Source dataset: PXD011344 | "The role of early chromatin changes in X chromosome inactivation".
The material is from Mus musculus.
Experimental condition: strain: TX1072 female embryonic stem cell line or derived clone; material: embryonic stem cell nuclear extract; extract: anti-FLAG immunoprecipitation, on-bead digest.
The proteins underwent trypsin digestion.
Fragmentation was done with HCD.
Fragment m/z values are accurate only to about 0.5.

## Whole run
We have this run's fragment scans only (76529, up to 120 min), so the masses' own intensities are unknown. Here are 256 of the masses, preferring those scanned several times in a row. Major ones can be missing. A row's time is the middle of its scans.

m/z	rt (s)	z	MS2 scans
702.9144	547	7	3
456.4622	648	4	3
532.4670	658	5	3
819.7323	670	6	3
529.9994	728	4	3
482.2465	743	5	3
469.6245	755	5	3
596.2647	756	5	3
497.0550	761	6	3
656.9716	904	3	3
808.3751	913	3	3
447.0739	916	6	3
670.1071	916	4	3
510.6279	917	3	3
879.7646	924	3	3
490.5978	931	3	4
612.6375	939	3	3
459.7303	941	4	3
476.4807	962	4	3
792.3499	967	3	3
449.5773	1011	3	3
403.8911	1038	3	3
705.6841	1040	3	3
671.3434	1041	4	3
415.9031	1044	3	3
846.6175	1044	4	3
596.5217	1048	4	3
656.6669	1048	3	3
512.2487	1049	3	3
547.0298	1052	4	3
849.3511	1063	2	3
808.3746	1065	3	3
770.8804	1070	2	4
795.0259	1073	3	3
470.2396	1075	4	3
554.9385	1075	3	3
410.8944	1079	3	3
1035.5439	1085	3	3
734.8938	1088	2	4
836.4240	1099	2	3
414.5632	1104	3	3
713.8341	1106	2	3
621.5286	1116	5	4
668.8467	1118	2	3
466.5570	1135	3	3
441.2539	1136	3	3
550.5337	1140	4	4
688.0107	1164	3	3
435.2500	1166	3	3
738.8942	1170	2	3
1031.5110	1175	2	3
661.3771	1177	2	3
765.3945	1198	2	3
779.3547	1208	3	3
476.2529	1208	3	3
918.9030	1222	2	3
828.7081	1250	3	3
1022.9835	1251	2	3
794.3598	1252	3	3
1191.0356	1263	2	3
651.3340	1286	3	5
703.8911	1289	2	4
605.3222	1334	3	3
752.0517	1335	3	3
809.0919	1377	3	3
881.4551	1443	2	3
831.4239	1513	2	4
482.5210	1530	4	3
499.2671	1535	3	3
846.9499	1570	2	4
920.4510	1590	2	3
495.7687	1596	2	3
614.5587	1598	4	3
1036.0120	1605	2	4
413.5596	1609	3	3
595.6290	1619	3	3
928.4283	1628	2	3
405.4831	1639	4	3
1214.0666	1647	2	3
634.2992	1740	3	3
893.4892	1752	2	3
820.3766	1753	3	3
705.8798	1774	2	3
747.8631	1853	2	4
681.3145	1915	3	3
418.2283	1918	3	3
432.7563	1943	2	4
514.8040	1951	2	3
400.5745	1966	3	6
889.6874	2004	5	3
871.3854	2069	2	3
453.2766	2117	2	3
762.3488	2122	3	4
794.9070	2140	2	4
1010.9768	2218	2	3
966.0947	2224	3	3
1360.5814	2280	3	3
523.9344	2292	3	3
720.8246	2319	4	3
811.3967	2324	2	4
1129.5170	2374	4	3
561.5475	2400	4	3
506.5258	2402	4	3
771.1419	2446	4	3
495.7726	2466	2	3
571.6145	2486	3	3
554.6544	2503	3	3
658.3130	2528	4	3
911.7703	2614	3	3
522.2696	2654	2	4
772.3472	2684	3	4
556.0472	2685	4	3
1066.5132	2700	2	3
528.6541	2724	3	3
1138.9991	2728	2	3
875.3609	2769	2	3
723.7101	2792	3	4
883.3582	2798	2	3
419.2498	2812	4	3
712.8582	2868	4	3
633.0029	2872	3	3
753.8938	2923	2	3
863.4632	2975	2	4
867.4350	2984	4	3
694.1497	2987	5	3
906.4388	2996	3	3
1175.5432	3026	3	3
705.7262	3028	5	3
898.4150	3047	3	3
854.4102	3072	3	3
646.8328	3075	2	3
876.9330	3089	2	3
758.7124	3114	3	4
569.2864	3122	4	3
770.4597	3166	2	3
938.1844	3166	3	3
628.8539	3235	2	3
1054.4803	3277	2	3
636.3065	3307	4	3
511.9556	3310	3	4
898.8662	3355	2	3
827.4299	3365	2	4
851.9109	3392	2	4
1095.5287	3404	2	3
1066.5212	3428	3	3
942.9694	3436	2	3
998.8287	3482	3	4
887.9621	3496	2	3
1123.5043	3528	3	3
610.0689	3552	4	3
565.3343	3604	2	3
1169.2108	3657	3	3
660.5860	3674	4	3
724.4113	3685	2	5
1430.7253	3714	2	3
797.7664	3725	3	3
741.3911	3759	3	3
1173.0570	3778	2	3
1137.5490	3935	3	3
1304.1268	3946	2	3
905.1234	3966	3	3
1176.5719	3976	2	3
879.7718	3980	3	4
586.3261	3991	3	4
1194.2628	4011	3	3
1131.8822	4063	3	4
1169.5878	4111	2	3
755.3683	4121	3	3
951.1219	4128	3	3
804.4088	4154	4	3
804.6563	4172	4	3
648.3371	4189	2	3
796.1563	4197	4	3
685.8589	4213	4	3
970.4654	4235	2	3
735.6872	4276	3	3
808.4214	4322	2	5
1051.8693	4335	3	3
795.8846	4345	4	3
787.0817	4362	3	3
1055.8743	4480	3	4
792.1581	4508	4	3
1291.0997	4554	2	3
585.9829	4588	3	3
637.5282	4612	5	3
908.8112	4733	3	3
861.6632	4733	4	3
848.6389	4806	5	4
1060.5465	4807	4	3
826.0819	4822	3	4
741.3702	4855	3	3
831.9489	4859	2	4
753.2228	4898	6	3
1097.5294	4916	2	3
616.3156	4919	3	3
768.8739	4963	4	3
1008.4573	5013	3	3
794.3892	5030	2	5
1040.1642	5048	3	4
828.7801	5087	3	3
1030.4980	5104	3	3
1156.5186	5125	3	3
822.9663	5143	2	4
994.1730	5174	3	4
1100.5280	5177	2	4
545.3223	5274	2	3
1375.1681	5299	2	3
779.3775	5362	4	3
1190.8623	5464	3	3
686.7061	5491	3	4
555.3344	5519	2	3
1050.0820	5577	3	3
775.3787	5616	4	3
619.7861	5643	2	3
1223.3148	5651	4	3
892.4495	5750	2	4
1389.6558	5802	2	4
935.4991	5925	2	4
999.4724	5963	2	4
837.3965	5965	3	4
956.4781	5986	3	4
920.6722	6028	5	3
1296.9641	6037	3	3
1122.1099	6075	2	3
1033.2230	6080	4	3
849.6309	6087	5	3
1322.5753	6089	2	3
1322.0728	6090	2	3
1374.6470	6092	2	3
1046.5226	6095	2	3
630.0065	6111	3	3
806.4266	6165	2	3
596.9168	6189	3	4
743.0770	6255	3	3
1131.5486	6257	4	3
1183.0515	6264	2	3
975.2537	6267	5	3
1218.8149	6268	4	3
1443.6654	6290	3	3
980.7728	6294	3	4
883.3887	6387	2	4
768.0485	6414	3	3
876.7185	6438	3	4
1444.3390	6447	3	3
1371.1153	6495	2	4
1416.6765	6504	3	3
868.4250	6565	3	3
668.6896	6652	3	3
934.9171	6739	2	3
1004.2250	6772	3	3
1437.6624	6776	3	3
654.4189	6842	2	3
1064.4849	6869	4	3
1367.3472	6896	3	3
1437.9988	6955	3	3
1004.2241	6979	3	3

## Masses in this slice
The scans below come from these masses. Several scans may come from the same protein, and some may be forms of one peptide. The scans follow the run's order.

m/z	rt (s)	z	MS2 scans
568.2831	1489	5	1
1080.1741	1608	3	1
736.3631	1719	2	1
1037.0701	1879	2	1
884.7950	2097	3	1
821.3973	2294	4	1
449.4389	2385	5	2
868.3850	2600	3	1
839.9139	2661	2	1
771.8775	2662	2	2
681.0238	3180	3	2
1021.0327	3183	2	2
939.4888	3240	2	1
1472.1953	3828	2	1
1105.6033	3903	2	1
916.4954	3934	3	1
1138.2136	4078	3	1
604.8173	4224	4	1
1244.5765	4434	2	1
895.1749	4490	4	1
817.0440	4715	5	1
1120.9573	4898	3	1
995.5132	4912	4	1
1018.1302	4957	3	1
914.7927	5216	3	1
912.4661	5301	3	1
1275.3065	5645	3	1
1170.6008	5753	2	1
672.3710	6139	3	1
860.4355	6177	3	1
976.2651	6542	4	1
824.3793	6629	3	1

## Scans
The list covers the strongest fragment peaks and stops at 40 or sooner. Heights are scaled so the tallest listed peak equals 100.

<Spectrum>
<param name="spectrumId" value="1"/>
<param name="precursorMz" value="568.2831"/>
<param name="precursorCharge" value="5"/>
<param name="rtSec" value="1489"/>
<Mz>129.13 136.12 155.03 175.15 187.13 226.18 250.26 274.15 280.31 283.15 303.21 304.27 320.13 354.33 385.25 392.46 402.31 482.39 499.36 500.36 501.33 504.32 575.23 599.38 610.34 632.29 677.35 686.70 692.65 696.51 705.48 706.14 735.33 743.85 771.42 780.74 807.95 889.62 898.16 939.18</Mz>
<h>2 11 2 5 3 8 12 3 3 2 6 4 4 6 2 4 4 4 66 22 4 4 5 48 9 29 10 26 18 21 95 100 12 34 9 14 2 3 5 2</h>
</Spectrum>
Assignments: none made
Ranking: none found

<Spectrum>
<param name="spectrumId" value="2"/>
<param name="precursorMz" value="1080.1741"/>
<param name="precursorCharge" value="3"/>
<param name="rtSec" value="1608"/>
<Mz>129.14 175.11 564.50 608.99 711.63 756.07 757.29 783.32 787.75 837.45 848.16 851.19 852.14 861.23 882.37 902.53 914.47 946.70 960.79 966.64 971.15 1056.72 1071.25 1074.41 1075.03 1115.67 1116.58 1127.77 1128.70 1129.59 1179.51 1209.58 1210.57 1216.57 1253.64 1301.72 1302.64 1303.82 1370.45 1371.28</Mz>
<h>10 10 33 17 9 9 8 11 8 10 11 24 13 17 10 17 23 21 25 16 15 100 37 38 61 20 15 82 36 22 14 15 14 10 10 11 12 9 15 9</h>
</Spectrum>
Assignments: {"1074.41": "precursor-H2O+++", "851.19": "b16++", "946.70": "y19++", "608.99": "b11++", "1209.58": "y12", "1179.51": "b23++", "1210.57": "y12 13C", "1216.57": "b11", "882.37": "y8", "175.11": "y1"}
Ranking:
1) SIERPVPENGHMGPAQTEVKGAAGECAMSER	60%
2) another sequence or form	40%
Protein: BTB/POZ domain-containing protein KCTD3 (Kctd3, Q8BFX3), if the peptide is right

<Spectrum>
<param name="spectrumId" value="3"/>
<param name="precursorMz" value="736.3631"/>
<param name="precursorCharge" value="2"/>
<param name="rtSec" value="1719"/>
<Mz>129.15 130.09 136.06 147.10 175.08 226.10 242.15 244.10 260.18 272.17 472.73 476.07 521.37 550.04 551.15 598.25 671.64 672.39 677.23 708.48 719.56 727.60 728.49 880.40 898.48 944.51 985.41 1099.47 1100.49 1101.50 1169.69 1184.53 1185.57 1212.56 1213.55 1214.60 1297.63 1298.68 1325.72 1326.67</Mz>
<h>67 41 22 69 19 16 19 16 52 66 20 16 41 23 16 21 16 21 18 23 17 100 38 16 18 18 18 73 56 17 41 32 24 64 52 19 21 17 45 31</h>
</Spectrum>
Assignments: {"727.60": "precursor-H2O++", "1099.47": "b9", "147.10": "y1", "129.15": "y1-H2O", "1212.56": "b10", "1100.49": "b9 13C", "1213.55": "b10 13C", "260.18": "y2", "1325.72": "b11", "1326.67": "b11 13C", "136.06": "immonium Y", "1297.63": "a11", "242.15": "y2-H2O", "985.41": "b8", "898.48": "b7", "880.40": "b7-H2O", "476.07": "y8++", "226.10": "b2-H2O", "244.10": "b2"}
Ranking:
1) ENYDRGYSNLLK	99%
Protein: Probable ATP-dependent RNA helicase DDX5 (Ddx5, Q61656)

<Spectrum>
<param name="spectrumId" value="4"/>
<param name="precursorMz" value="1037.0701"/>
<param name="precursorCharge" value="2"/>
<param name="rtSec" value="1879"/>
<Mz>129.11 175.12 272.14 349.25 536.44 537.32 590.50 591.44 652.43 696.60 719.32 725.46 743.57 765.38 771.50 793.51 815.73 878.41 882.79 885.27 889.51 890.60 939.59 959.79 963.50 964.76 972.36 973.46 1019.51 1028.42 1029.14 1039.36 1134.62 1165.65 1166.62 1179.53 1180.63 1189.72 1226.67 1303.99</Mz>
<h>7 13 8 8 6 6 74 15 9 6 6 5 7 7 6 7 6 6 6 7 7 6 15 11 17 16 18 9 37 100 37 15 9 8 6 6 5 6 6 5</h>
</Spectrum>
Assignments: {"1028.42": "precursor-H2O++", "939.59": "b8", "175.12": "y1", "1134.62": "y10", "349.25": "y3", "793.51": "b7-NH3", "696.60": "b6", "719.32": "y6", "1226.67": "b11"}
Ranking:
1) LSLILRNEEASKQLESSR	90%
Protein: Fragile X messenger ribonucleoprotein 1 (Fmr1, P35922)

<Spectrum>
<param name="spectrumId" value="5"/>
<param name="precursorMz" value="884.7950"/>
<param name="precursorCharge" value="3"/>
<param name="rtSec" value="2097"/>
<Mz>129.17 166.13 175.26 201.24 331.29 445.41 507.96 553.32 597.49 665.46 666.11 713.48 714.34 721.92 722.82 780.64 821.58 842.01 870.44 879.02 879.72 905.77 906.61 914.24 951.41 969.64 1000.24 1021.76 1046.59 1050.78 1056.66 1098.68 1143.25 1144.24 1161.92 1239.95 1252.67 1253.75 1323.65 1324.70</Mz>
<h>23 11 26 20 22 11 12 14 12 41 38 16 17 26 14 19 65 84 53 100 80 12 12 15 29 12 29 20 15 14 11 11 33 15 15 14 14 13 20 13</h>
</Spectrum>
Assignments: {"879.02": "precursor-H2O+++", "842.01": "y25+++", "870.44": "b18++", "665.46": "y12++", "1000.24": "y20++", "951.41": "y19++", "175.26": "y1", "331.29": "y2", "201.24": "b2", "1323.65": "b14", "1161.92": "b24++", "914.24": "y18-H2O++", "1239.95": "b25++", "553.32": "b5", "1050.78": "y21++", "1324.70": "b14 13C", "507.96": "y9++", "1098.68": "y10-NH3", "166.13": "y2++"}
Ranking:
1) EAPVRTPGNSAGADTLTTGVISPERR	90%
Protein: Maternal embryonic leucine zipper kinase (Melk, Q61846)

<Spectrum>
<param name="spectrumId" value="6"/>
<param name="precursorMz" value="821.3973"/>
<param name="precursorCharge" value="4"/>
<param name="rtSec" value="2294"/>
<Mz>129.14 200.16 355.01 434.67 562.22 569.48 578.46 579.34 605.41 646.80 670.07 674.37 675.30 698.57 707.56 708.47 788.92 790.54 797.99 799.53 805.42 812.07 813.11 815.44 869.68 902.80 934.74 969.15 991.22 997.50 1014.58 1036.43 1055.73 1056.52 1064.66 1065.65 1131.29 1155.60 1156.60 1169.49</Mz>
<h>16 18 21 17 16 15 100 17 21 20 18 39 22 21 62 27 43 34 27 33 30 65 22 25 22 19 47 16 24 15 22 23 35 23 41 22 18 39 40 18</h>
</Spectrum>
Assignments: {"578.46": "y11++", "934.74": "b16++", "1064.66": "b18++", "1156.60": "b10", "1155.60": "y11", "674.37": "y6", "805.42": "b14++", "991.22": "b17++", "675.30": "y6 13C", "1014.58": "y18++", "902.80": "b24+++"}
Ranking:
1) VRIEAENEKSVPQEEEIM[+15.9949]PPSSLPSNNSR	90%
Protein: Fragile X messenger ribonucleoprotein 1 (Fmr1, P35922)

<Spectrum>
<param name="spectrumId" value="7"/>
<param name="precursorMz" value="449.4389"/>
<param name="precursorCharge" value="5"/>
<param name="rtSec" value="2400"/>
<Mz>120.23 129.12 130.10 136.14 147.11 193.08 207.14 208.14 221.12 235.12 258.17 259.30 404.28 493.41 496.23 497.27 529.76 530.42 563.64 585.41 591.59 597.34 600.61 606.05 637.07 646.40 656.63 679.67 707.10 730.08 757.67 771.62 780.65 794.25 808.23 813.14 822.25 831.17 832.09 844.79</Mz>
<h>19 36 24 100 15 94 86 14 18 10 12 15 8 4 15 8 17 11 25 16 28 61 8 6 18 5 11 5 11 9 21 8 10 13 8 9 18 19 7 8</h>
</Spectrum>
Assignments: none made
Ranking: no confident match

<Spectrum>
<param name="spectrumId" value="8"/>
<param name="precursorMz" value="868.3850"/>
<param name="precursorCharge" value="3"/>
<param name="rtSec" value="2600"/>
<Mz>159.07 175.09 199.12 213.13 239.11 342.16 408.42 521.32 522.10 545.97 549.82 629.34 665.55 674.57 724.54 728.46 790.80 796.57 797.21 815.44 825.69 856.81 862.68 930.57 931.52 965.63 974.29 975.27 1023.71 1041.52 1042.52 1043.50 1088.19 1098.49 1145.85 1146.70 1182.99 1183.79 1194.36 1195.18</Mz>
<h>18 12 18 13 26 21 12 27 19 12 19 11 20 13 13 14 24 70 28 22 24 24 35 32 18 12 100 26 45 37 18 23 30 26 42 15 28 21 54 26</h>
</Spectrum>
Assignments: {"974.29": "y17++", "796.57": "y21+++", "1194.36": "y21++", "1023.71": "y18++", "1145.85": "y20++", "1041.52": "y9", "862.68": "precursor-H2O+++", "930.57": "y16++", "1088.19": "y19++", "521.32": "y9++", "1098.49": "y10", "856.81": "y15++", "825.69": "y22+++", "815.44": "y7", "549.82": "y10++", "1042.52": "y9 13C", "199.12": "b2-H2O", "159.07": "immonium W", "728.46": "y6", "175.09": "y1", "408.42": "y7++", "629.34": "a6"}
Ranking:
1) [+42.0106]-SSPDEVSFRGTNWGPESGEHTER	99%
Protein: Predicted gene 4779 (Gm4779, A0A1B0GR91)

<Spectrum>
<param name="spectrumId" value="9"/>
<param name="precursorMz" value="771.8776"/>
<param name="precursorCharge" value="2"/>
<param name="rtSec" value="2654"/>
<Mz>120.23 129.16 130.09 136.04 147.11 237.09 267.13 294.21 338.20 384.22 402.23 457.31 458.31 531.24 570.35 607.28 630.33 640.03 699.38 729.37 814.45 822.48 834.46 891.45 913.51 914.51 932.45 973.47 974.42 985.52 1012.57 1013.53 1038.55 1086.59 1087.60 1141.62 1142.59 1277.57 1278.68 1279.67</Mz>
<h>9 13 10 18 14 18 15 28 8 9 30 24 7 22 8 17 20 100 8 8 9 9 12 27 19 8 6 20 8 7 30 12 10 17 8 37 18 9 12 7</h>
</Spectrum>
Assignments: {"640.03": "y10++", "1141.62": "y9", "1012.57": "y8", "402.23": "b3", "294.21": "y2", "457.31": "y3", "531.24": "b4", "973.47": "b8", "630.33": "b5", "913.51": "y7", "1142.59": "y9 13C", "136.04": "immonium Y", "237.09": "a2", "1086.59": "b9", "147.11": "y1", "129.16": "y1-H2O", "1013.53": "y8 13C", "1278.68": "y10", "384.22": "b3-H2O", "120.23": "immonium F", "814.45": "y6", "570.35": "y4", "699.38": "y5", "1087.60": "b9 13C", "729.37": "b6", "974.42": "b8 13C", "914.51": "y7 13C", "458.31": "y3 13C", "1279.67": "y10 13C"}
Ranking:
1) TYHEVVDEIYFK	99%
Protein: Pre-mRNA-splicing factor 38B (Prpf38b, Q80SY5)

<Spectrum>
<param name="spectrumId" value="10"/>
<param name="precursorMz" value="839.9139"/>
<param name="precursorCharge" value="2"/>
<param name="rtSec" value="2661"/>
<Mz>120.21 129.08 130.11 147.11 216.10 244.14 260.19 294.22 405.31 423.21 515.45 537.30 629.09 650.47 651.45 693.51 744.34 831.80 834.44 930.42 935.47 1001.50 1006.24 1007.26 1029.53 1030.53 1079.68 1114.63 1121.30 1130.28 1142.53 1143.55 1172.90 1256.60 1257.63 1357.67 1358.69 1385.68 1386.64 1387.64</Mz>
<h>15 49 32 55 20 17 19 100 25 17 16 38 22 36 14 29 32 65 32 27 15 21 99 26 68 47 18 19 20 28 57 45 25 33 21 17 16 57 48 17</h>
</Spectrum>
Assignments: {"294.22": "y2", "1029.53": "b8", "831.80": "precursor-NH3++", "1142.53": "b9", "1385.68": "b11", "147.11": "y1", "129.08": "y1-H2O", "1386.64": "b11 13C", "1030.53": "b8 13C", "1143.55": "b9 13C", "537.30": "y4", "650.47": "y5", "1256.60": "b10", "744.34": "b6", "693.51": "b11++", "930.42": "b7", "405.31": "y3-H2O", "1001.50": "a8", "1257.63": "b10 13C", "216.10": "b2", "1114.63": "a9", "423.21": "y3", "1357.67": "a11", "515.45": "b8++", "935.47": "y7", "120.21": "immonium F", "651.45": "y5 13C"}
Ranking:
1) SQQERDWVLNEFK	99%
Protein: Probable ATP-dependent RNA helicase DDX5 (Ddx5, Q61656)

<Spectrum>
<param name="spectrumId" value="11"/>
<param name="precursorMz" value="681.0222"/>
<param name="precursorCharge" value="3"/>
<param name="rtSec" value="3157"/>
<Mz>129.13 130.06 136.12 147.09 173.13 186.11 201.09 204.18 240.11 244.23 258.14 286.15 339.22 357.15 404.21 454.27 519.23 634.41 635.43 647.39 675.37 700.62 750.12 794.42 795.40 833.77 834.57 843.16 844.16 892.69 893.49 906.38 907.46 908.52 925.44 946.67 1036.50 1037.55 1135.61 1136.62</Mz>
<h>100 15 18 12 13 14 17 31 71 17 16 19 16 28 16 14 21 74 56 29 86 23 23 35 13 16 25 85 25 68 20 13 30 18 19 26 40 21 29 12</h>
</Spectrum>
Assignments: {"129.13": "y1-H2O", "675.37": "precursor-H2O+++", "843.16": "y15++", "240.11": "b2-H2O", "892.69": "y16++", "1036.50": "y9", "794.42": "y7", "204.18": "y2", "907.46": "y8", "647.39": "y6", "1135.61": "y10", "357.15": "b3", "750.12": "y13++", "700.62": "y12++", "1037.55": "y9 13C", "519.23": "y5", "908.52": "y8 13C", "136.12": "immonium Y", "258.14": "b2", "404.21": "y4", "339.22": "b3-H2O", "186.11": "y2-H2O", "906.38": "b8", "795.40": "y7 13C", "147.09": "y1", "1136.62": "y10 13C"}
Ranking:
1) EKVGEVTYVELFKDAEGK	99%
Protein: Myelin expression factor 2 (Myef2, Q8C854)

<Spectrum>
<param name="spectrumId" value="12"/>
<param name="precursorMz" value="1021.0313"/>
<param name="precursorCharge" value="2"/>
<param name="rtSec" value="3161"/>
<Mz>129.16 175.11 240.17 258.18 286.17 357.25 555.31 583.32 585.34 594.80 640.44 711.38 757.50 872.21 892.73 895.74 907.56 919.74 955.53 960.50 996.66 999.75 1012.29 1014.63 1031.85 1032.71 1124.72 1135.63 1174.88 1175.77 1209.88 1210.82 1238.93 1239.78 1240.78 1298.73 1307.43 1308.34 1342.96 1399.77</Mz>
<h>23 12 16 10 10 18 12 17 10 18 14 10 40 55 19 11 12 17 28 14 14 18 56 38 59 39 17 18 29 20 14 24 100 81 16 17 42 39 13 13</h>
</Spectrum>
The same neutral mass as scan 11, at another charge and at about the same time. The peaks in common include that scan's b2, b3, y8, y10 and y16++.
Assignments: {"1012.29": "precursor-H2O++", "129.16": "y1-H2O", "892.73": "y16++", "357.25": "b3", "1135.63": "y10", "919.74": "b16++", "1298.73": "y11", "240.17": "b2-H2O", "1399.77": "y12", "907.56": "y8", "258.18": "b2"}
Ranking:
1) EKVGEVTYVELFKDAEGK	90%
Protein: Myelin expression factor 2 (Myef2, Q8C854)

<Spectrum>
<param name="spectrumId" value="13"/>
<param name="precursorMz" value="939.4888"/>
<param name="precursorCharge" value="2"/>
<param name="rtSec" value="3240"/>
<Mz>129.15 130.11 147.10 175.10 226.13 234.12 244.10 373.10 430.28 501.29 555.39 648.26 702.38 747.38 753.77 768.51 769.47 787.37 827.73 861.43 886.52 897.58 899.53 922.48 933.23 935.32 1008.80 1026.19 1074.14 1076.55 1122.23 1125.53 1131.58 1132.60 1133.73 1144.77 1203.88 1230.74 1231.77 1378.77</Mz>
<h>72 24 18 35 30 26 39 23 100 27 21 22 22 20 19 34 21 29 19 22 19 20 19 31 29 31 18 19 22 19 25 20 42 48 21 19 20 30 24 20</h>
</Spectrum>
Assignments: {"430.28": "y4", "129.15": "y1-H2O", "1131.58": "y10", "244.10": "b2", "768.51": "y7", "226.13": "b2-H2O", "1230.74": "y11", "501.29": "b4", "234.12": "y2", "1231.77": "y11 13C", "373.10": "b3", "648.26": "b5", "769.47": "y7 13C", "747.38": "b6", "897.58": "y8", "753.77": "y13++", "147.10": "y1"}
Ranking:
1) NEEQFVFSEPKIPVSK	99%
Protein: Maternal embryonic leucine zipper kinase (Melk, Q61846)

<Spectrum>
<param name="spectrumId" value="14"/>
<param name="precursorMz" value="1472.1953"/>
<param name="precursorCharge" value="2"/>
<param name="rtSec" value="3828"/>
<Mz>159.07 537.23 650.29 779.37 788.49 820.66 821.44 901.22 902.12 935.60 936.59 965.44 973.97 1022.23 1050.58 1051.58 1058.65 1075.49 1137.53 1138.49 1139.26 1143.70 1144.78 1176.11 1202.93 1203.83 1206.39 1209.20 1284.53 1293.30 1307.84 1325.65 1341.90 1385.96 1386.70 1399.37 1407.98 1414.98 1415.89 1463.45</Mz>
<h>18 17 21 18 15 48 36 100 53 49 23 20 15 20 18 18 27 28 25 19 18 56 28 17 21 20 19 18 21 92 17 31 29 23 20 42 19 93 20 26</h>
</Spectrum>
Compared with scan 10, this peptide measures about 1264.56 Da heavier. Shared peaks include scan 10's y4, y5 and y7. Moved by the same mass, divided by the ion's charge: that scan's b11++ to 1325.65 (b23++ here).
Assignments: {"1414.98": "y24++", "1293.30": "y22++", "1143.70": "y19++", "935.60": "y7", "1399.37": "b24++", "1325.65": "b23++", "1058.65": "y17++", "1137.53": "b11", "936.59": "y7 13C", "650.29": "y5", "1022.23": "b10", "965.44": "b9", "1138.49": "b11 13C", "1206.39": "y9", "159.07": "immonium W", "1209.20": "y20++", "1050.58": "y8", "537.23": "y4"}
Ranking:
1) DGWPAMGIHGDKSQQERDWVLNEFK	99%
Protein: Probable ATP-dependent RNA helicase DDX5 (Ddx5, Q61656)

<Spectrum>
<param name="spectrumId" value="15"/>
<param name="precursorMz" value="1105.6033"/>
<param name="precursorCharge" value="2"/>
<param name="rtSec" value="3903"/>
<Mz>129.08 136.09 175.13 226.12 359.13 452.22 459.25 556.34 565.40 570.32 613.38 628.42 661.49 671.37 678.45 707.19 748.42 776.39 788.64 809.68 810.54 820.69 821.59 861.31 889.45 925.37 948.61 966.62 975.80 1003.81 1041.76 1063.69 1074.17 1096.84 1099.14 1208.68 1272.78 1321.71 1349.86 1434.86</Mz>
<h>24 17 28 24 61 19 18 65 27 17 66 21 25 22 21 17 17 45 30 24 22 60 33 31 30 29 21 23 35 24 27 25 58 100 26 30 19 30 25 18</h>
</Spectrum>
Assignments: {"1096.84": "precursor-H2O++", "613.38": "y7", "556.34": "y6", "776.39": "y8", "975.80": "y18++", "861.31": "b7", "1321.71": "b11", "1208.68": "b10", "889.45": "y9", "661.49": "b11++", "1349.86": "y13", "129.08": "y1-H2O", "966.62": "y18-H2O++", "459.25": "y5 or b4-H2O", "1434.86": "b12", "748.42": "b6", "136.09": "immonium Y"}
Ranking:
1) FISEDRLPHLLLYGPPGTGK	99%
Protein: Replication factor C subunit 5 (Rfc5, Q9D0F6)

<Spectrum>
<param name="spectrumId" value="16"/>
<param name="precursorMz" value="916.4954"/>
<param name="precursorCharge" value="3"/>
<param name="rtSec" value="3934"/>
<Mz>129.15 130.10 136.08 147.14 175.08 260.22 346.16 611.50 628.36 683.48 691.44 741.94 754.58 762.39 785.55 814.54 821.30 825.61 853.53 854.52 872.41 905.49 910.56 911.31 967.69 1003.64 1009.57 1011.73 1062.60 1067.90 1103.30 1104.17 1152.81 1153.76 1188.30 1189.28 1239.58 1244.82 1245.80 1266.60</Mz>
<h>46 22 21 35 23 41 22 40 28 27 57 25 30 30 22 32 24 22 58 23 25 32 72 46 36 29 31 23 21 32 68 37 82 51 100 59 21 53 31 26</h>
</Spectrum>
Assignments: {"1188.30": "b23++", "1152.81": "b22++", "910.56": "precursor-H2O+++", "1103.30": "b21++", "853.53": "b8", "1244.82": "b24++", "129.15": "a1 or y1-H2O", "260.22": "y2", "967.69": "b9", "147.14": "y1", "1067.90": "b20++", "1009.57": "y9", "754.58": "b7", "683.48": "b6", "1266.60": "y12", "872.41": "y8", "825.61": "a8", "1239.58": "b12"}
Ranking:
1) RGDQIIAVNGQSLEGVTHEEAVAILK	99%
Protein: Multiple PDZ domain protein (Mpdz, Q8VBX6)

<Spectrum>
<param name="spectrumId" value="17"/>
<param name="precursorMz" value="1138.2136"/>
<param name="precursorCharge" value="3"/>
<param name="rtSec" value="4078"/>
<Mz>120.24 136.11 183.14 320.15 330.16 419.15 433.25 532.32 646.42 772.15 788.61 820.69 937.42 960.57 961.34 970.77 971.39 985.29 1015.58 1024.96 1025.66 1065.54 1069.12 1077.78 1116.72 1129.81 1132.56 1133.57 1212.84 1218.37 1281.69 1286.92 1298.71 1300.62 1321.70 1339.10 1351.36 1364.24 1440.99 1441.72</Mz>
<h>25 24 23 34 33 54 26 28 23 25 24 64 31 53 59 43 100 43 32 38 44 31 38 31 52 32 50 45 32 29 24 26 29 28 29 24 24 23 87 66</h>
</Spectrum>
Assignments: {"1440.99": "y26++", "820.69": "y14++", "961.34": "y17++", "419.15": "b4", "320.15": "a3", "330.16": "b3-H2O", "1212.84": "y22++", "532.32": "b5", "120.24": "immonium F", "183.14": "b2-H2O"}
Ranking:
1) VTFALPDDEAEDTSPLAVKQESDEVKSSFEK with an M+1 precursor	35%
2) VTFALPDDEAEDTSPLAVKQ[+0.9840]ESDEVKSSFEK	25%
3) another sequence or form	40%
The 1 Da shift has two readings: isotope or deamidation.
Protein: U3 small nucleolar ribonucleoprotein protein MPP10 (Mphosph10, Q810V0), if the peptide is right

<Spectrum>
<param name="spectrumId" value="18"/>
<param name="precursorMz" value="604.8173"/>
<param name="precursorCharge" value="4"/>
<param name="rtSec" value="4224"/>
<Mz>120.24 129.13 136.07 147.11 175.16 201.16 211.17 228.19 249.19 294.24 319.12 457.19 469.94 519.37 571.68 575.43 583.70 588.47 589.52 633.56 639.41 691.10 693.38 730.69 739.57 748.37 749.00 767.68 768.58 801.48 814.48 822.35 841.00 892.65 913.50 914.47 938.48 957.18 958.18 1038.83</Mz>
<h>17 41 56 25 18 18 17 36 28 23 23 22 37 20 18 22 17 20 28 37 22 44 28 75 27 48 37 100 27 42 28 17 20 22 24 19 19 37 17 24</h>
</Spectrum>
Against scan 9, the neutral mass is about 873.50 Da heavier. Shared peaks include that scan's y1, y2, y6 and y7.
Assignments: {"730.69": "y17+++", "136.07": "immonium Y", "129.13": "y1-H2O", "957.18": "y15++", "228.19": "b2", "814.48": "y6", "147.11": "y1", "1038.83": "y16++", "913.50": "y7", "294.24": "y2", "892.65": "y14++", "457.19": "y3 or y7++", "571.68": "y9++", "120.24": "immonium F", "211.17": "b2-NH3"}
Ranking:
1) VQLYELKTYHEVVDEIYFK	99%
Protein: Pre-mRNA-splicing factor 38B (Prpf38b, Q80SY5)

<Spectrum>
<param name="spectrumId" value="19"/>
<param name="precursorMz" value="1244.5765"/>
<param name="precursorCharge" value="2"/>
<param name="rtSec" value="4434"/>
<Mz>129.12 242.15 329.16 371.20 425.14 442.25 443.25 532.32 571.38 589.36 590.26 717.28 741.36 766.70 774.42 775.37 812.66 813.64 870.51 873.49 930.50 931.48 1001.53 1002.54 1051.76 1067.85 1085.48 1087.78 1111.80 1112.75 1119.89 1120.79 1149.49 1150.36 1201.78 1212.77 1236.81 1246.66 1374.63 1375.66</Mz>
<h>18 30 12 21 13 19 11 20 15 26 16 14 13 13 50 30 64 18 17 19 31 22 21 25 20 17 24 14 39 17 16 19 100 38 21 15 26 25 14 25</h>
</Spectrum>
Assignments: {"774.42": "y10", "930.50": "y12", "775.37": "y10 13C", "242.15": "b2", "589.36": "y7", "931.48": "y12 13C", "371.20": "b3", "1001.53": "b9 or y13", "532.32": "y6", "442.25": "b4", "873.49": "y11", "129.12": "y1-H2O", "870.51": "b8", "571.38": "y7-H2O", "1374.63": "y16", "717.28": "y9", "425.14": "b4-NH3", "741.36": "b7"}
Ranking:
1) LQEALDAEMLEDEAGVGGAGPGGACK	99%
Protein: Heterogeneous nuclear ribonucleoprotein U-like protein 2 (Hnrnpul2, Q00PI9)

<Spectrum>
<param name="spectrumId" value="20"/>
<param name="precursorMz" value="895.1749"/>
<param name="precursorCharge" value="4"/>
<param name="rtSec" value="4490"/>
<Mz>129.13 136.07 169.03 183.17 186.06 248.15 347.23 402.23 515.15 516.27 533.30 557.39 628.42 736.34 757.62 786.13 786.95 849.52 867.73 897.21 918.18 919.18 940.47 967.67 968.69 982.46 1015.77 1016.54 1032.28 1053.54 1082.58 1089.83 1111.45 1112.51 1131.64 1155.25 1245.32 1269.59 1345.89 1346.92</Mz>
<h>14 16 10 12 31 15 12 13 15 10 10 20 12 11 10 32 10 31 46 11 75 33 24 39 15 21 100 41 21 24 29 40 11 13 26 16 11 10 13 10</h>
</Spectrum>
Assignments: {"1015.77": "y26+++", "918.18": "y16++", "867.73": "y15++", "1089.83": "y19++", "967.67": "y17++", "786.13": "y14++", "186.06": "b2", "1082.58": "y28+++", "1131.64": "y29+++", "1053.54": "y27+++", "940.47": "y24+++", "1032.28": "y18++ or b18++", "557.39": "y5", "1155.25": "y20++", "136.07": "immonium Y", "248.15": "y2", "515.15": "b5-H2O", "129.13": "y1-H2O", "402.23": "b4-H2O", "1345.89": "y23++", "347.23": "y3", "757.62": "y13++ or b13++", "169.03": "b2-NH3", "533.30": "b5"}
Ranking:
1) ANFSLPEKCDYMDEVTYGELEKEEAQPIVTK with an M+1 precursor	90%
Protein: Heterogeneous nuclear ribonucleoprotein U-like protein 2 (Hnrnpul2, Q00PI9)

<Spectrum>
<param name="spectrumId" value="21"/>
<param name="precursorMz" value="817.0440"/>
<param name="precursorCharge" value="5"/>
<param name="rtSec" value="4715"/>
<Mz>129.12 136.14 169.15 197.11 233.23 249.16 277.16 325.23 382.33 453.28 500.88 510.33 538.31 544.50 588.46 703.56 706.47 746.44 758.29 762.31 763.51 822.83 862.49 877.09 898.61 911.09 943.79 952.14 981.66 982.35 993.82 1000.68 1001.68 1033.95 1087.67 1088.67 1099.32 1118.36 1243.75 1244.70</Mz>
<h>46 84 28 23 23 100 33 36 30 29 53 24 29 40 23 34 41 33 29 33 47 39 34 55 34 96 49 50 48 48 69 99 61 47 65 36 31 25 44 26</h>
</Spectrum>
Assignments: {"249.16": "a2", "1000.68": "y9", "136.14": "immonium Y", "993.82": "y19++", "1087.67": "y10", "1001.68": "y9 13C", "877.09": "y25+++", "500.88": "y9++", "943.79": "y27+++", "981.66": "y28+++", "1033.95": "y30+++", "129.12": "y1-H2O", "1243.75": "y12", "544.50": "y10++", "822.83": "y24+++", "1088.67": "y10 13C", "703.56": "y6", "746.44": "y21+++", "277.16": "b2", "1099.32": "y32+++", "1244.70": "y12 13C", "1118.36": "y33+++ or y21++", "588.46": "y5"}
Ranking:
1) YIPVQQGPVGVNVTYGGDHIPKSPFSVGVSPSLDLSKIK with an M+1 precursor	85%
2) another sequence or form	15%
Protein: Filamin-A (Flna, Q8BTM8)

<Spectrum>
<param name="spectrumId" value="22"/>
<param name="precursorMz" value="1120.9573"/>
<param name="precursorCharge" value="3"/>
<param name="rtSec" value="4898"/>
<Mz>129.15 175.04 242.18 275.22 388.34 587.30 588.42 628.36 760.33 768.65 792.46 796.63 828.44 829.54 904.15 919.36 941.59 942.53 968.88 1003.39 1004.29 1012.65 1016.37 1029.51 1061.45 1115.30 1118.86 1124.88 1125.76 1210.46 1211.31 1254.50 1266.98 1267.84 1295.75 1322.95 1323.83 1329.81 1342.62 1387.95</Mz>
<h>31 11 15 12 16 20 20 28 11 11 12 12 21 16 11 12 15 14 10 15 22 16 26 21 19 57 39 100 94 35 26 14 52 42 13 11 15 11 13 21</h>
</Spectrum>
Assignments: {"1115.30": "precursor-H2O+++", "1266.98": "y23++", "1118.86": "y20++", "1210.46": "y22++", "129.15": "y1-H2O", "1387.95": "y25++", "828.44": "b7", "1029.51": "y9", "588.42": "y5", "587.30": "b5", "1061.45": "y19++", "388.34": "y3", "1012.65": "b9", "941.59": "b8", "1323.83": "y24++", "242.18": "b2", "275.22": "y2", "919.36": "y16++ or b25-H2O+++", "968.88": "y17++"}
Ranking:
1) LKETDQILAINGQVLDQTITHQ[+0.9840]QAISILQK	40%
2) LKETDQILAINGQVLDQTITHQQ[+0.9840]AISILQK	35%
3) LKETDQILAINGQVLDQTITHQQAISILQK with an M+1 precursor	10%
4) another sequence or form	15%
Protein: Multiple PDZ domain protein (Mpdz, Q8VBX6)

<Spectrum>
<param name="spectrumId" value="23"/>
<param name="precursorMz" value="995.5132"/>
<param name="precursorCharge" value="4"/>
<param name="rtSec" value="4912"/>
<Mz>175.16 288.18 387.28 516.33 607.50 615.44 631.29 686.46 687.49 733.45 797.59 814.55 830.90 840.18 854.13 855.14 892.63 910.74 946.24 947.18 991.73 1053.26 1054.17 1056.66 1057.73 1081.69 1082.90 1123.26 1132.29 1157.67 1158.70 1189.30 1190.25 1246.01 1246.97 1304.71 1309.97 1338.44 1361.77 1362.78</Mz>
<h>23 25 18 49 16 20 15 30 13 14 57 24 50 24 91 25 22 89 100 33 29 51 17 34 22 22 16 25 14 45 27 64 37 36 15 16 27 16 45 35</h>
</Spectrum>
Assignments: {"946.24": "b18++", "854.13": "b16++", "910.74": "b17++", "1189.30": "b23++", "797.59": "b15++", "1053.26": "b20++", "830.90": "b24+++", "516.33": "y4", "1157.67": "y10", "1361.77": "y12", "1362.78": "y12 13C", "1056.66": "y9", "686.46": "y6", "1309.97": "b25++", "1158.70": "y10 13C", "288.18": "y2", "1123.26": "b22-H2O++", "814.55": "y7", "175.16": "y1 or b2", "1057.73": "y9 13C", "1081.69": "b21++", "892.63": "b26+++", "615.44": "y5", "387.28": "y3", "1304.71": "y11", "1338.44": "b26++", "631.29": "b18+++", "733.45": "b14++", "1132.29": "b22++", "687.49": "y6 13C"}
Ranking:
1) SSAVEHDGRIQIGDQIIAVDGTNLQGFTNQQAVEVLR	99%
Protein: Multiple PDZ domain protein (Mpdz, Q8VBX6)

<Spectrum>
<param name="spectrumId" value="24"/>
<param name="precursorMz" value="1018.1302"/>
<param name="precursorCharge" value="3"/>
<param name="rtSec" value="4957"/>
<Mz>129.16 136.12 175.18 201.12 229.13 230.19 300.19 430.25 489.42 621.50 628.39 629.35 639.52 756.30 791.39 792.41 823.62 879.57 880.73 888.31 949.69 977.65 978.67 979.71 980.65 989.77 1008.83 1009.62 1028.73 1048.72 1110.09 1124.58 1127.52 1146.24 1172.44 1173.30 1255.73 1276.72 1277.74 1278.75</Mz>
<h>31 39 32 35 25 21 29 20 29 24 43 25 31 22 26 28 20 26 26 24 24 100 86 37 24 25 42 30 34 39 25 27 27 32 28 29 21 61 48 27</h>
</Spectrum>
Assignments: {"977.65": "y9", "1276.72": "y12", "1277.74": "y12 13C", "136.12": "immonium Y", "1048.72": "y10", "129.16": "y1-H2O", "489.42": "y9++", "1172.44": "y21++", "229.13": "b2-H2O", "823.62": "y7"}
Ranking:
1) MDCQECPEGYRVTYTPMAPGSYLISIK	90%
Protein: Filamin-A (Flna, Q8BTM8)

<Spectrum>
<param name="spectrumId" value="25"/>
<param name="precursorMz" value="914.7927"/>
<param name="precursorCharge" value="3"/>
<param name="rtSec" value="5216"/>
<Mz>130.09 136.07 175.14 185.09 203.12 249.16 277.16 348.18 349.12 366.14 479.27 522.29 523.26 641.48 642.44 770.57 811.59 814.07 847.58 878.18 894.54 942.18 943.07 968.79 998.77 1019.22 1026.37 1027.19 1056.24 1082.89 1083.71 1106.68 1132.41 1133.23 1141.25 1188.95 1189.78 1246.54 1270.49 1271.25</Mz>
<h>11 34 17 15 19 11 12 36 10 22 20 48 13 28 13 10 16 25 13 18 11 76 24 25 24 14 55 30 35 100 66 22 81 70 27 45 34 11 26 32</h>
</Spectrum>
Assignments: {"1082.89": "y18++", "1132.41": "y19++", "1026.37": "y17++", "1188.95": "y20++", "348.18": "b3-H2O", "136.07": "immonium Y", "1270.49": "y21++", "968.79": "y16++", "1106.68": "y9", "366.14": "b3", "479.27": "b4", "203.12": "b2", "175.14": "a2", "811.59": "y13++", "185.09": "b2-H2O", "847.58": "y21+++", "130.09": "y1-NH3"}
Ranking:
1) TTYLVLDEADRMLDMGFEPQ[+0.9840]IRK	25%
2) another sequence or form	75%
Protein: Probable ATP-dependent RNA helicase DDX5 (Ddx5, Q61656), if the peptide is right

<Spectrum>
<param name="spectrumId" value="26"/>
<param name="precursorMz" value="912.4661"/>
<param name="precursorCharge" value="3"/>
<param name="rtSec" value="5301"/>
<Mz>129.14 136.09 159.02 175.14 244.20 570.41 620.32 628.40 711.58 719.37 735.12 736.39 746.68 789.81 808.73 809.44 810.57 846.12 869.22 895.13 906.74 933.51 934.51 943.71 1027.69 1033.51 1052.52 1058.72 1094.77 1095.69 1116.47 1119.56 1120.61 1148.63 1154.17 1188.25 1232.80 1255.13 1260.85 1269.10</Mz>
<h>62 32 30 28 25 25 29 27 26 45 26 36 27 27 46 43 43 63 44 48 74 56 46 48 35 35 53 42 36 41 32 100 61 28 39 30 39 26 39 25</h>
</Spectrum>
Assignments: {"1119.56": "y9", "906.74": "precursor-H2O+++", "129.14": "a1", "1120.61": "y9 13C", "933.51": "y8", "1052.52": "y18++", "808.73": "b14++", "719.37": "y6", "1058.72": "b18++", "1232.80": "y10", "736.39": "b6", "1033.51": "b9", "136.09": "b2++", "159.02": "immonium W", "620.32": "y5", "175.14": "y1", "735.12": "b19+++"}
Ranking:
1) RNQSFCPTVNLDKLWTLVSEQTR	99%
Protein: Large ribosomal subunit protein uL15 (Rpl27a, P14115)

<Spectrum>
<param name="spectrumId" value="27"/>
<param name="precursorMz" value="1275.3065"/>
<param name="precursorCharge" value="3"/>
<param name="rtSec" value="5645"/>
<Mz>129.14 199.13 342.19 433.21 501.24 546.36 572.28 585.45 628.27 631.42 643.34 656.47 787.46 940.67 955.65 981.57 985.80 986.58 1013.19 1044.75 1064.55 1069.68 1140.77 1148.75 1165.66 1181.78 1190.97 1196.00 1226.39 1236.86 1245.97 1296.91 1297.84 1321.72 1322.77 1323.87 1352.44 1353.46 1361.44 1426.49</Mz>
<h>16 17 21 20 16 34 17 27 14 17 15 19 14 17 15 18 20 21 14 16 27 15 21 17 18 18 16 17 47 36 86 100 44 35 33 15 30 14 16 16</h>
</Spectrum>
Assignments: {"1296.91": "y24++", "1321.72": "y12", "546.36": "b5", "1322.77": "y12 13C", "1352.44": "y25-H2O++", "585.45": "y5", "1064.55": "y9", "1140.77": "y21++", "342.19": "b3", "656.47": "y6", "940.67": "y17++", "631.42": "a6", "1361.44": "y25++", "1190.97": "y22++", "787.46": "y7"}
Ranking:
1) LIDFGIANQMQPDTTSIVKDSQ[+0.9840]VGTVNYMAPEAIR	40%
2) LIDFGIANQMQPDTTSIVKDSQVGTVNYMAPEAIR with an M+1 precursor	35%
3) another sequence or form	25%
Protein: Dual specificity protein kinase TTK (Ttk, P35761), if the peptide is right

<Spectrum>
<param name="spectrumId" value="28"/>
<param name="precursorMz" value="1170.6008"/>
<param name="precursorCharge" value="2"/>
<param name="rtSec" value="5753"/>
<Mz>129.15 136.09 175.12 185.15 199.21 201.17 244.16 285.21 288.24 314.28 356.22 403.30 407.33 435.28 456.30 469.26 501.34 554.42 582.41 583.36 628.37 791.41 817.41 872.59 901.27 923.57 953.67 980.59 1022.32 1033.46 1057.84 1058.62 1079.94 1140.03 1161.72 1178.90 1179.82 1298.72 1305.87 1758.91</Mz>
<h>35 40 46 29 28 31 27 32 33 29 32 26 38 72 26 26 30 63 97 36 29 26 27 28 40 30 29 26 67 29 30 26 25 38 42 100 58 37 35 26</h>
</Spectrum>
Assignments: {"582.41": "b5", "435.28": "b4", "1022.32": "y18++", "554.42": "a5", "175.12": "y1", "1161.72": "precursor-H2O++", "136.09": "immonium Y", "407.33": "a4", "583.36": "b5 13C", "1057.84": "y19++", "923.57": "b8", "1033.46": "y9", "953.67": "y17++", "199.21": "a2", "791.41": "b7-NH3", "1758.91": "y16"}
Ranking:
1) ILAHFPEDLSLAFAYGSAVYR	90%
Protein: Phosphatidate cytidylyltransferase, mitochondrial (Tamm41, Q3TUH1)

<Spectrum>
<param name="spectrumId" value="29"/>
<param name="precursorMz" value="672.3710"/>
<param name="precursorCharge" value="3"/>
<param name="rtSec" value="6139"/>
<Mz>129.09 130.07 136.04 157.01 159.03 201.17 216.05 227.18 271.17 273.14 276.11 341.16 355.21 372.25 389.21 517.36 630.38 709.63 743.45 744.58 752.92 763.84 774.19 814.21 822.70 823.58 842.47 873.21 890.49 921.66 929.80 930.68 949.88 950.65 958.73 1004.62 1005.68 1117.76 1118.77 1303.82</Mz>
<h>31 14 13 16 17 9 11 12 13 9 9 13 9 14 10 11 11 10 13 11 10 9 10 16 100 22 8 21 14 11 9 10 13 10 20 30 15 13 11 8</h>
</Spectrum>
Assignments: {"822.70": "y13++", "129.09": "a2 or y1-H2O", "1004.62": "y8", "873.21": "y14++", "958.73": "y16++", "159.03": "immonium W", "814.21": "b14++", "157.01": "b2", "1005.68": "y8 13C", "372.25": "b4 or y3-NH3", "890.49": "y7", "743.45": "y6", "1117.76": "y9", "271.17": "b3", "517.36": "y4", "1118.77": "y9 13C", "630.38": "y5", "774.19": "y12++", "389.21": "y3", "709.63": "y11++", "276.11": "y2", "355.21": "b4-NH3", "1303.82": "y10"}
Ranking:
1) VGNTPENWLNFLLKLEK	99%
Protein: Dual specificity protein kinase TTK (Ttk, P35761)

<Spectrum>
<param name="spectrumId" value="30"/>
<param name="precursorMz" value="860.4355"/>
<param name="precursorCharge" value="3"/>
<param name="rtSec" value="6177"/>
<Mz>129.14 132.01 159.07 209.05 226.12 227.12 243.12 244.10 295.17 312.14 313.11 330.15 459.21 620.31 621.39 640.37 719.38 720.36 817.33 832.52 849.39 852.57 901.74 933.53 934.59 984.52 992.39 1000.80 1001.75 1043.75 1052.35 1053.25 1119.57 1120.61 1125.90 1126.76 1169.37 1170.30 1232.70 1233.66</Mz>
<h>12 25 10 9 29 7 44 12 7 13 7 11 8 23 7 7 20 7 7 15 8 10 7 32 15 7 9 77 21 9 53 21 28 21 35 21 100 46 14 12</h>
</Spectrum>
Relative to scan 26, the neutral mass is about 156.09 Da lighter. Recurring here: scan 26's y5, y6, y8, y9, y10 and y18++.
Assignments: {"1169.37": "y20++", "1000.80": "y17++", "1052.35": "y18++", "243.12": "b2", "1125.90": "y19++", "933.53": "y8", "226.12": "b2-NH3", "1119.57": "y9", "620.31": "y5", "1120.61": "y9 13C", "719.38": "y6", "934.59": "y8 13C", "832.52": "y7", "1232.70": "y10", "312.14": "b3-H2O", "1233.66": "y10 13C", "330.15": "b3", "159.07": "immonium W", "849.39": "a8", "459.21": "b4-H2O", "621.39": "y5 13C", "720.36": "y6 13C", "901.74": "y15++"}
Ranking:
1) NQSFCPTVNLDKLWTLVSEQTR	99%
Protein: Large ribosomal subunit protein uL15 (Rpl27a, P14115)

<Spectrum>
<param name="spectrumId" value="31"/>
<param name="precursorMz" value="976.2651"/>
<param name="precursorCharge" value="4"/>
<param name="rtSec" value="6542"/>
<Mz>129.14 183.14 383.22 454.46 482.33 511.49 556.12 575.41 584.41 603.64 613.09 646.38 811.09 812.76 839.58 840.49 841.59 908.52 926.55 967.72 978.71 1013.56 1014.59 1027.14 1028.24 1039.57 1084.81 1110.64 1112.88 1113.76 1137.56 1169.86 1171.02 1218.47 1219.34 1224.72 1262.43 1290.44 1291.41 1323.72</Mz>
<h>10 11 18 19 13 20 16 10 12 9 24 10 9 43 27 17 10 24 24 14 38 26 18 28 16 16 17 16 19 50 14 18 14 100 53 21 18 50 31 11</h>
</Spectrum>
Assignments: {"1218.47": "y23++", "1290.44": "y25++", "812.76": "y23+++", "1027.14": "y19++", "839.58": "b9 or b19++", "1013.56": "y10", "613.09": "b14++", "908.52": "b10-H2O", "926.55": "b10", "1224.72": "b14", "1169.86": "y22++", "1014.59": "y10 13C", "1084.81": "y20++", "1039.57": "b11", "1110.64": "b12", "584.41": "b13++", "1323.72": "b15", "575.41": "y5", "646.38": "y6", "129.14": "y1-H2O"}
Ranking:
1) KGPADSLGLSIAGGVGSPLGDVPIFIAMMHPNGVAAQTQK	90%
Protein: Multiple PDZ domain protein (Mpdz, Q8VBX6)

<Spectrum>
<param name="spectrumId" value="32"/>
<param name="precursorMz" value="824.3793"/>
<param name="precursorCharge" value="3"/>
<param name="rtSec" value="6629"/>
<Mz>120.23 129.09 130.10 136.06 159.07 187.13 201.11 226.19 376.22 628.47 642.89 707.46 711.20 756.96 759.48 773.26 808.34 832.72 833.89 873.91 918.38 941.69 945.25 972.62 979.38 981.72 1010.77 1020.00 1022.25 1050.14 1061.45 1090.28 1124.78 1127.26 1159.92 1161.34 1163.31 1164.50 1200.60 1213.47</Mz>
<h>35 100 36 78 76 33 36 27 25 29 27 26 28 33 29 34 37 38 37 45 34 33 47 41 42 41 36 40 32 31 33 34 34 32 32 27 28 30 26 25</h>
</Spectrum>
Assignments: none made
Ranking: unidentified

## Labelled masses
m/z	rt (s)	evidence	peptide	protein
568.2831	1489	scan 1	not assigned	-
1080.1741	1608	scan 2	SIERPVPENGHMGPAQTEVKGAAGECAMSER (uncertain)	Kctd3, if the peptide is right
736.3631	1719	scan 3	ENYDRGYSNLLK	Ddx5
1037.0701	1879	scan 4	LSLILRNEEASKQLESSR	Fmr1
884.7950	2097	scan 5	EAPVRTPGNSAGADTLTTGVISPERR	Melk
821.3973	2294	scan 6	VRIEAENEKSVPQEEEIM[+15.9949]PPSSLPSNNSR	Fmr1
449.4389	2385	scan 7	not assigned	-
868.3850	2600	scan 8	[+42.0106]-SSPDEVSFRGTNWGPESGEHTER	Predicted gene 4779 (A0A1B0GR91)
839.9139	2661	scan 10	SQQERDWVLNEFK	Ddx5
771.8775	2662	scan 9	TYHEVVDEIYFK	Prpf38b
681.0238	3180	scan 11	EKVGEVTYVELFKDAEGK	Myef2
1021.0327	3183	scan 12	EKVGEVTYVELFKDAEGK	Myef2
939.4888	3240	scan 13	NEEQFVFSEPKIPVSK	Melk
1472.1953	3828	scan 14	DGWPAMGIHGDKSQQERDWVLNEFK	Ddx5
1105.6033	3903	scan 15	FISEDRLPHLLLYGPPGTGK	Rfc5
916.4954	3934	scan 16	RGDQIIAVNGQSLEGVTHEEAVAILK	Mpdz
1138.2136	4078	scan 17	VTFALPDDEAEDTSPLAVKQESDEVKSSFEK with an M+1 precursor (only a guess)	Mphosph10, if the peptide is right
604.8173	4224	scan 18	VQLYELKTYHEVVDEIYFK	Prpf38b
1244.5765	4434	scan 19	LQEALDAEMLEDEAGVGGAGPGGACK	Hnrnpul2
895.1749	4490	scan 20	ANFSLPEKCDYMDEVTYGELEKEEAQPIVTK with an M+1 precursor	Hnrnpul2
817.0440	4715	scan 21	YIPVQQGPVGVNVTYGGDHIPKSPFSVGVSPSLDLSKIK with an M+1 precursor	Flna
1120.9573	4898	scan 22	LKETDQILAINGQVLDQTITHQ[+0.9840]QAISILQK (modification uncertain)	Mpdz
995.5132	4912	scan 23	SSAVEHDGRIQIGDQIIAVDGTNLQGFTNQQAVEVLR	Mpdz
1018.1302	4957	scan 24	MDCQECPEGYRVTYTPMAPGSYLISIK	Flna
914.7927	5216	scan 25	TTYLVLDEADRMLDMGFEPQ[+0.9840]IRK (only a guess)	Ddx5, if the peptide is right
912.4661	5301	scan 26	RNQSFCPTVNLDKLWTLVSEQTR	Rpl27a
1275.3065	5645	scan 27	LIDFGIANQMQPDTTSIVKDSQ[+0.9840]VGTVNYMAPEAIR (only a guess)	Ttk, if the peptide is right
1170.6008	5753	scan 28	ILAHFPEDLSLAFAYGSAVYR	Tamm41
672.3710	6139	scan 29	VGNTPENWLNFLLKLEK	Ttk
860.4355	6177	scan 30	NQSFCPTVNLDKLWTLVSEQTR	Rpl27a
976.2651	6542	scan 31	KGPADSLGLSIAGGVGSPLGDVPIFIAMMHPNGVAAQTQK	Mpdz
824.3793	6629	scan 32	not assigned	-

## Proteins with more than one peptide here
- Scans 3, 10 and 14: 3 peptides of Probable ATP-dependent RNA helicase DDX5 (Ddx5, Q61656). These scans cover residues 364-388 and 512-523 of its 614 residues. Scan 25 may belong here too.
- Scans 4 and 6: 2 peptides of Fragile X messenger ribonucleoprotein 1 (Fmr1, P35922). These scans cover residues 196-213 and 316-344 of its 614 residues.
- Scans 5 and 13: 2 peptides of Maternal embryonic leucine zipper kinase (Melk, Q61846). These scans cover residues 427-442 and 469-494 of its 643 residues.
- Scans 9 and 18: 2 peptides of Pre-mRNA-splicing factor 38B (Prpf38b, Q80SY5). These scans cover residues 75-93 of its 542 residues.
- Scans 16, 22, 23 and 31: 4 peptides of Multiple PDZ domain protein (Mpdz, Q8VBX6). These scans cover residues 183-212, 414-450, 1852-1891 and 2018-2043 of its 2055 residues.
- Scans 19 and 20: 2 peptides of Heterogeneous nuclear ribonucleoprotein U-like protein 2 (Hnrnpul2, Q00PI9). These scans cover residues 33-58 and 592-622 of its 745 residues.
- Scans 21 and 24: 2 peptides of Filamin-A (Flna, Q8BTM8). These scans cover residues 937-975 and 2474-2500 of its 2647 residues.
- Scans 26 and 30: 2 peptides of Large ribosomal subunit protein uL15 (Rpl27a, P14115). These scans cover residues 65-87 of its 148 residues.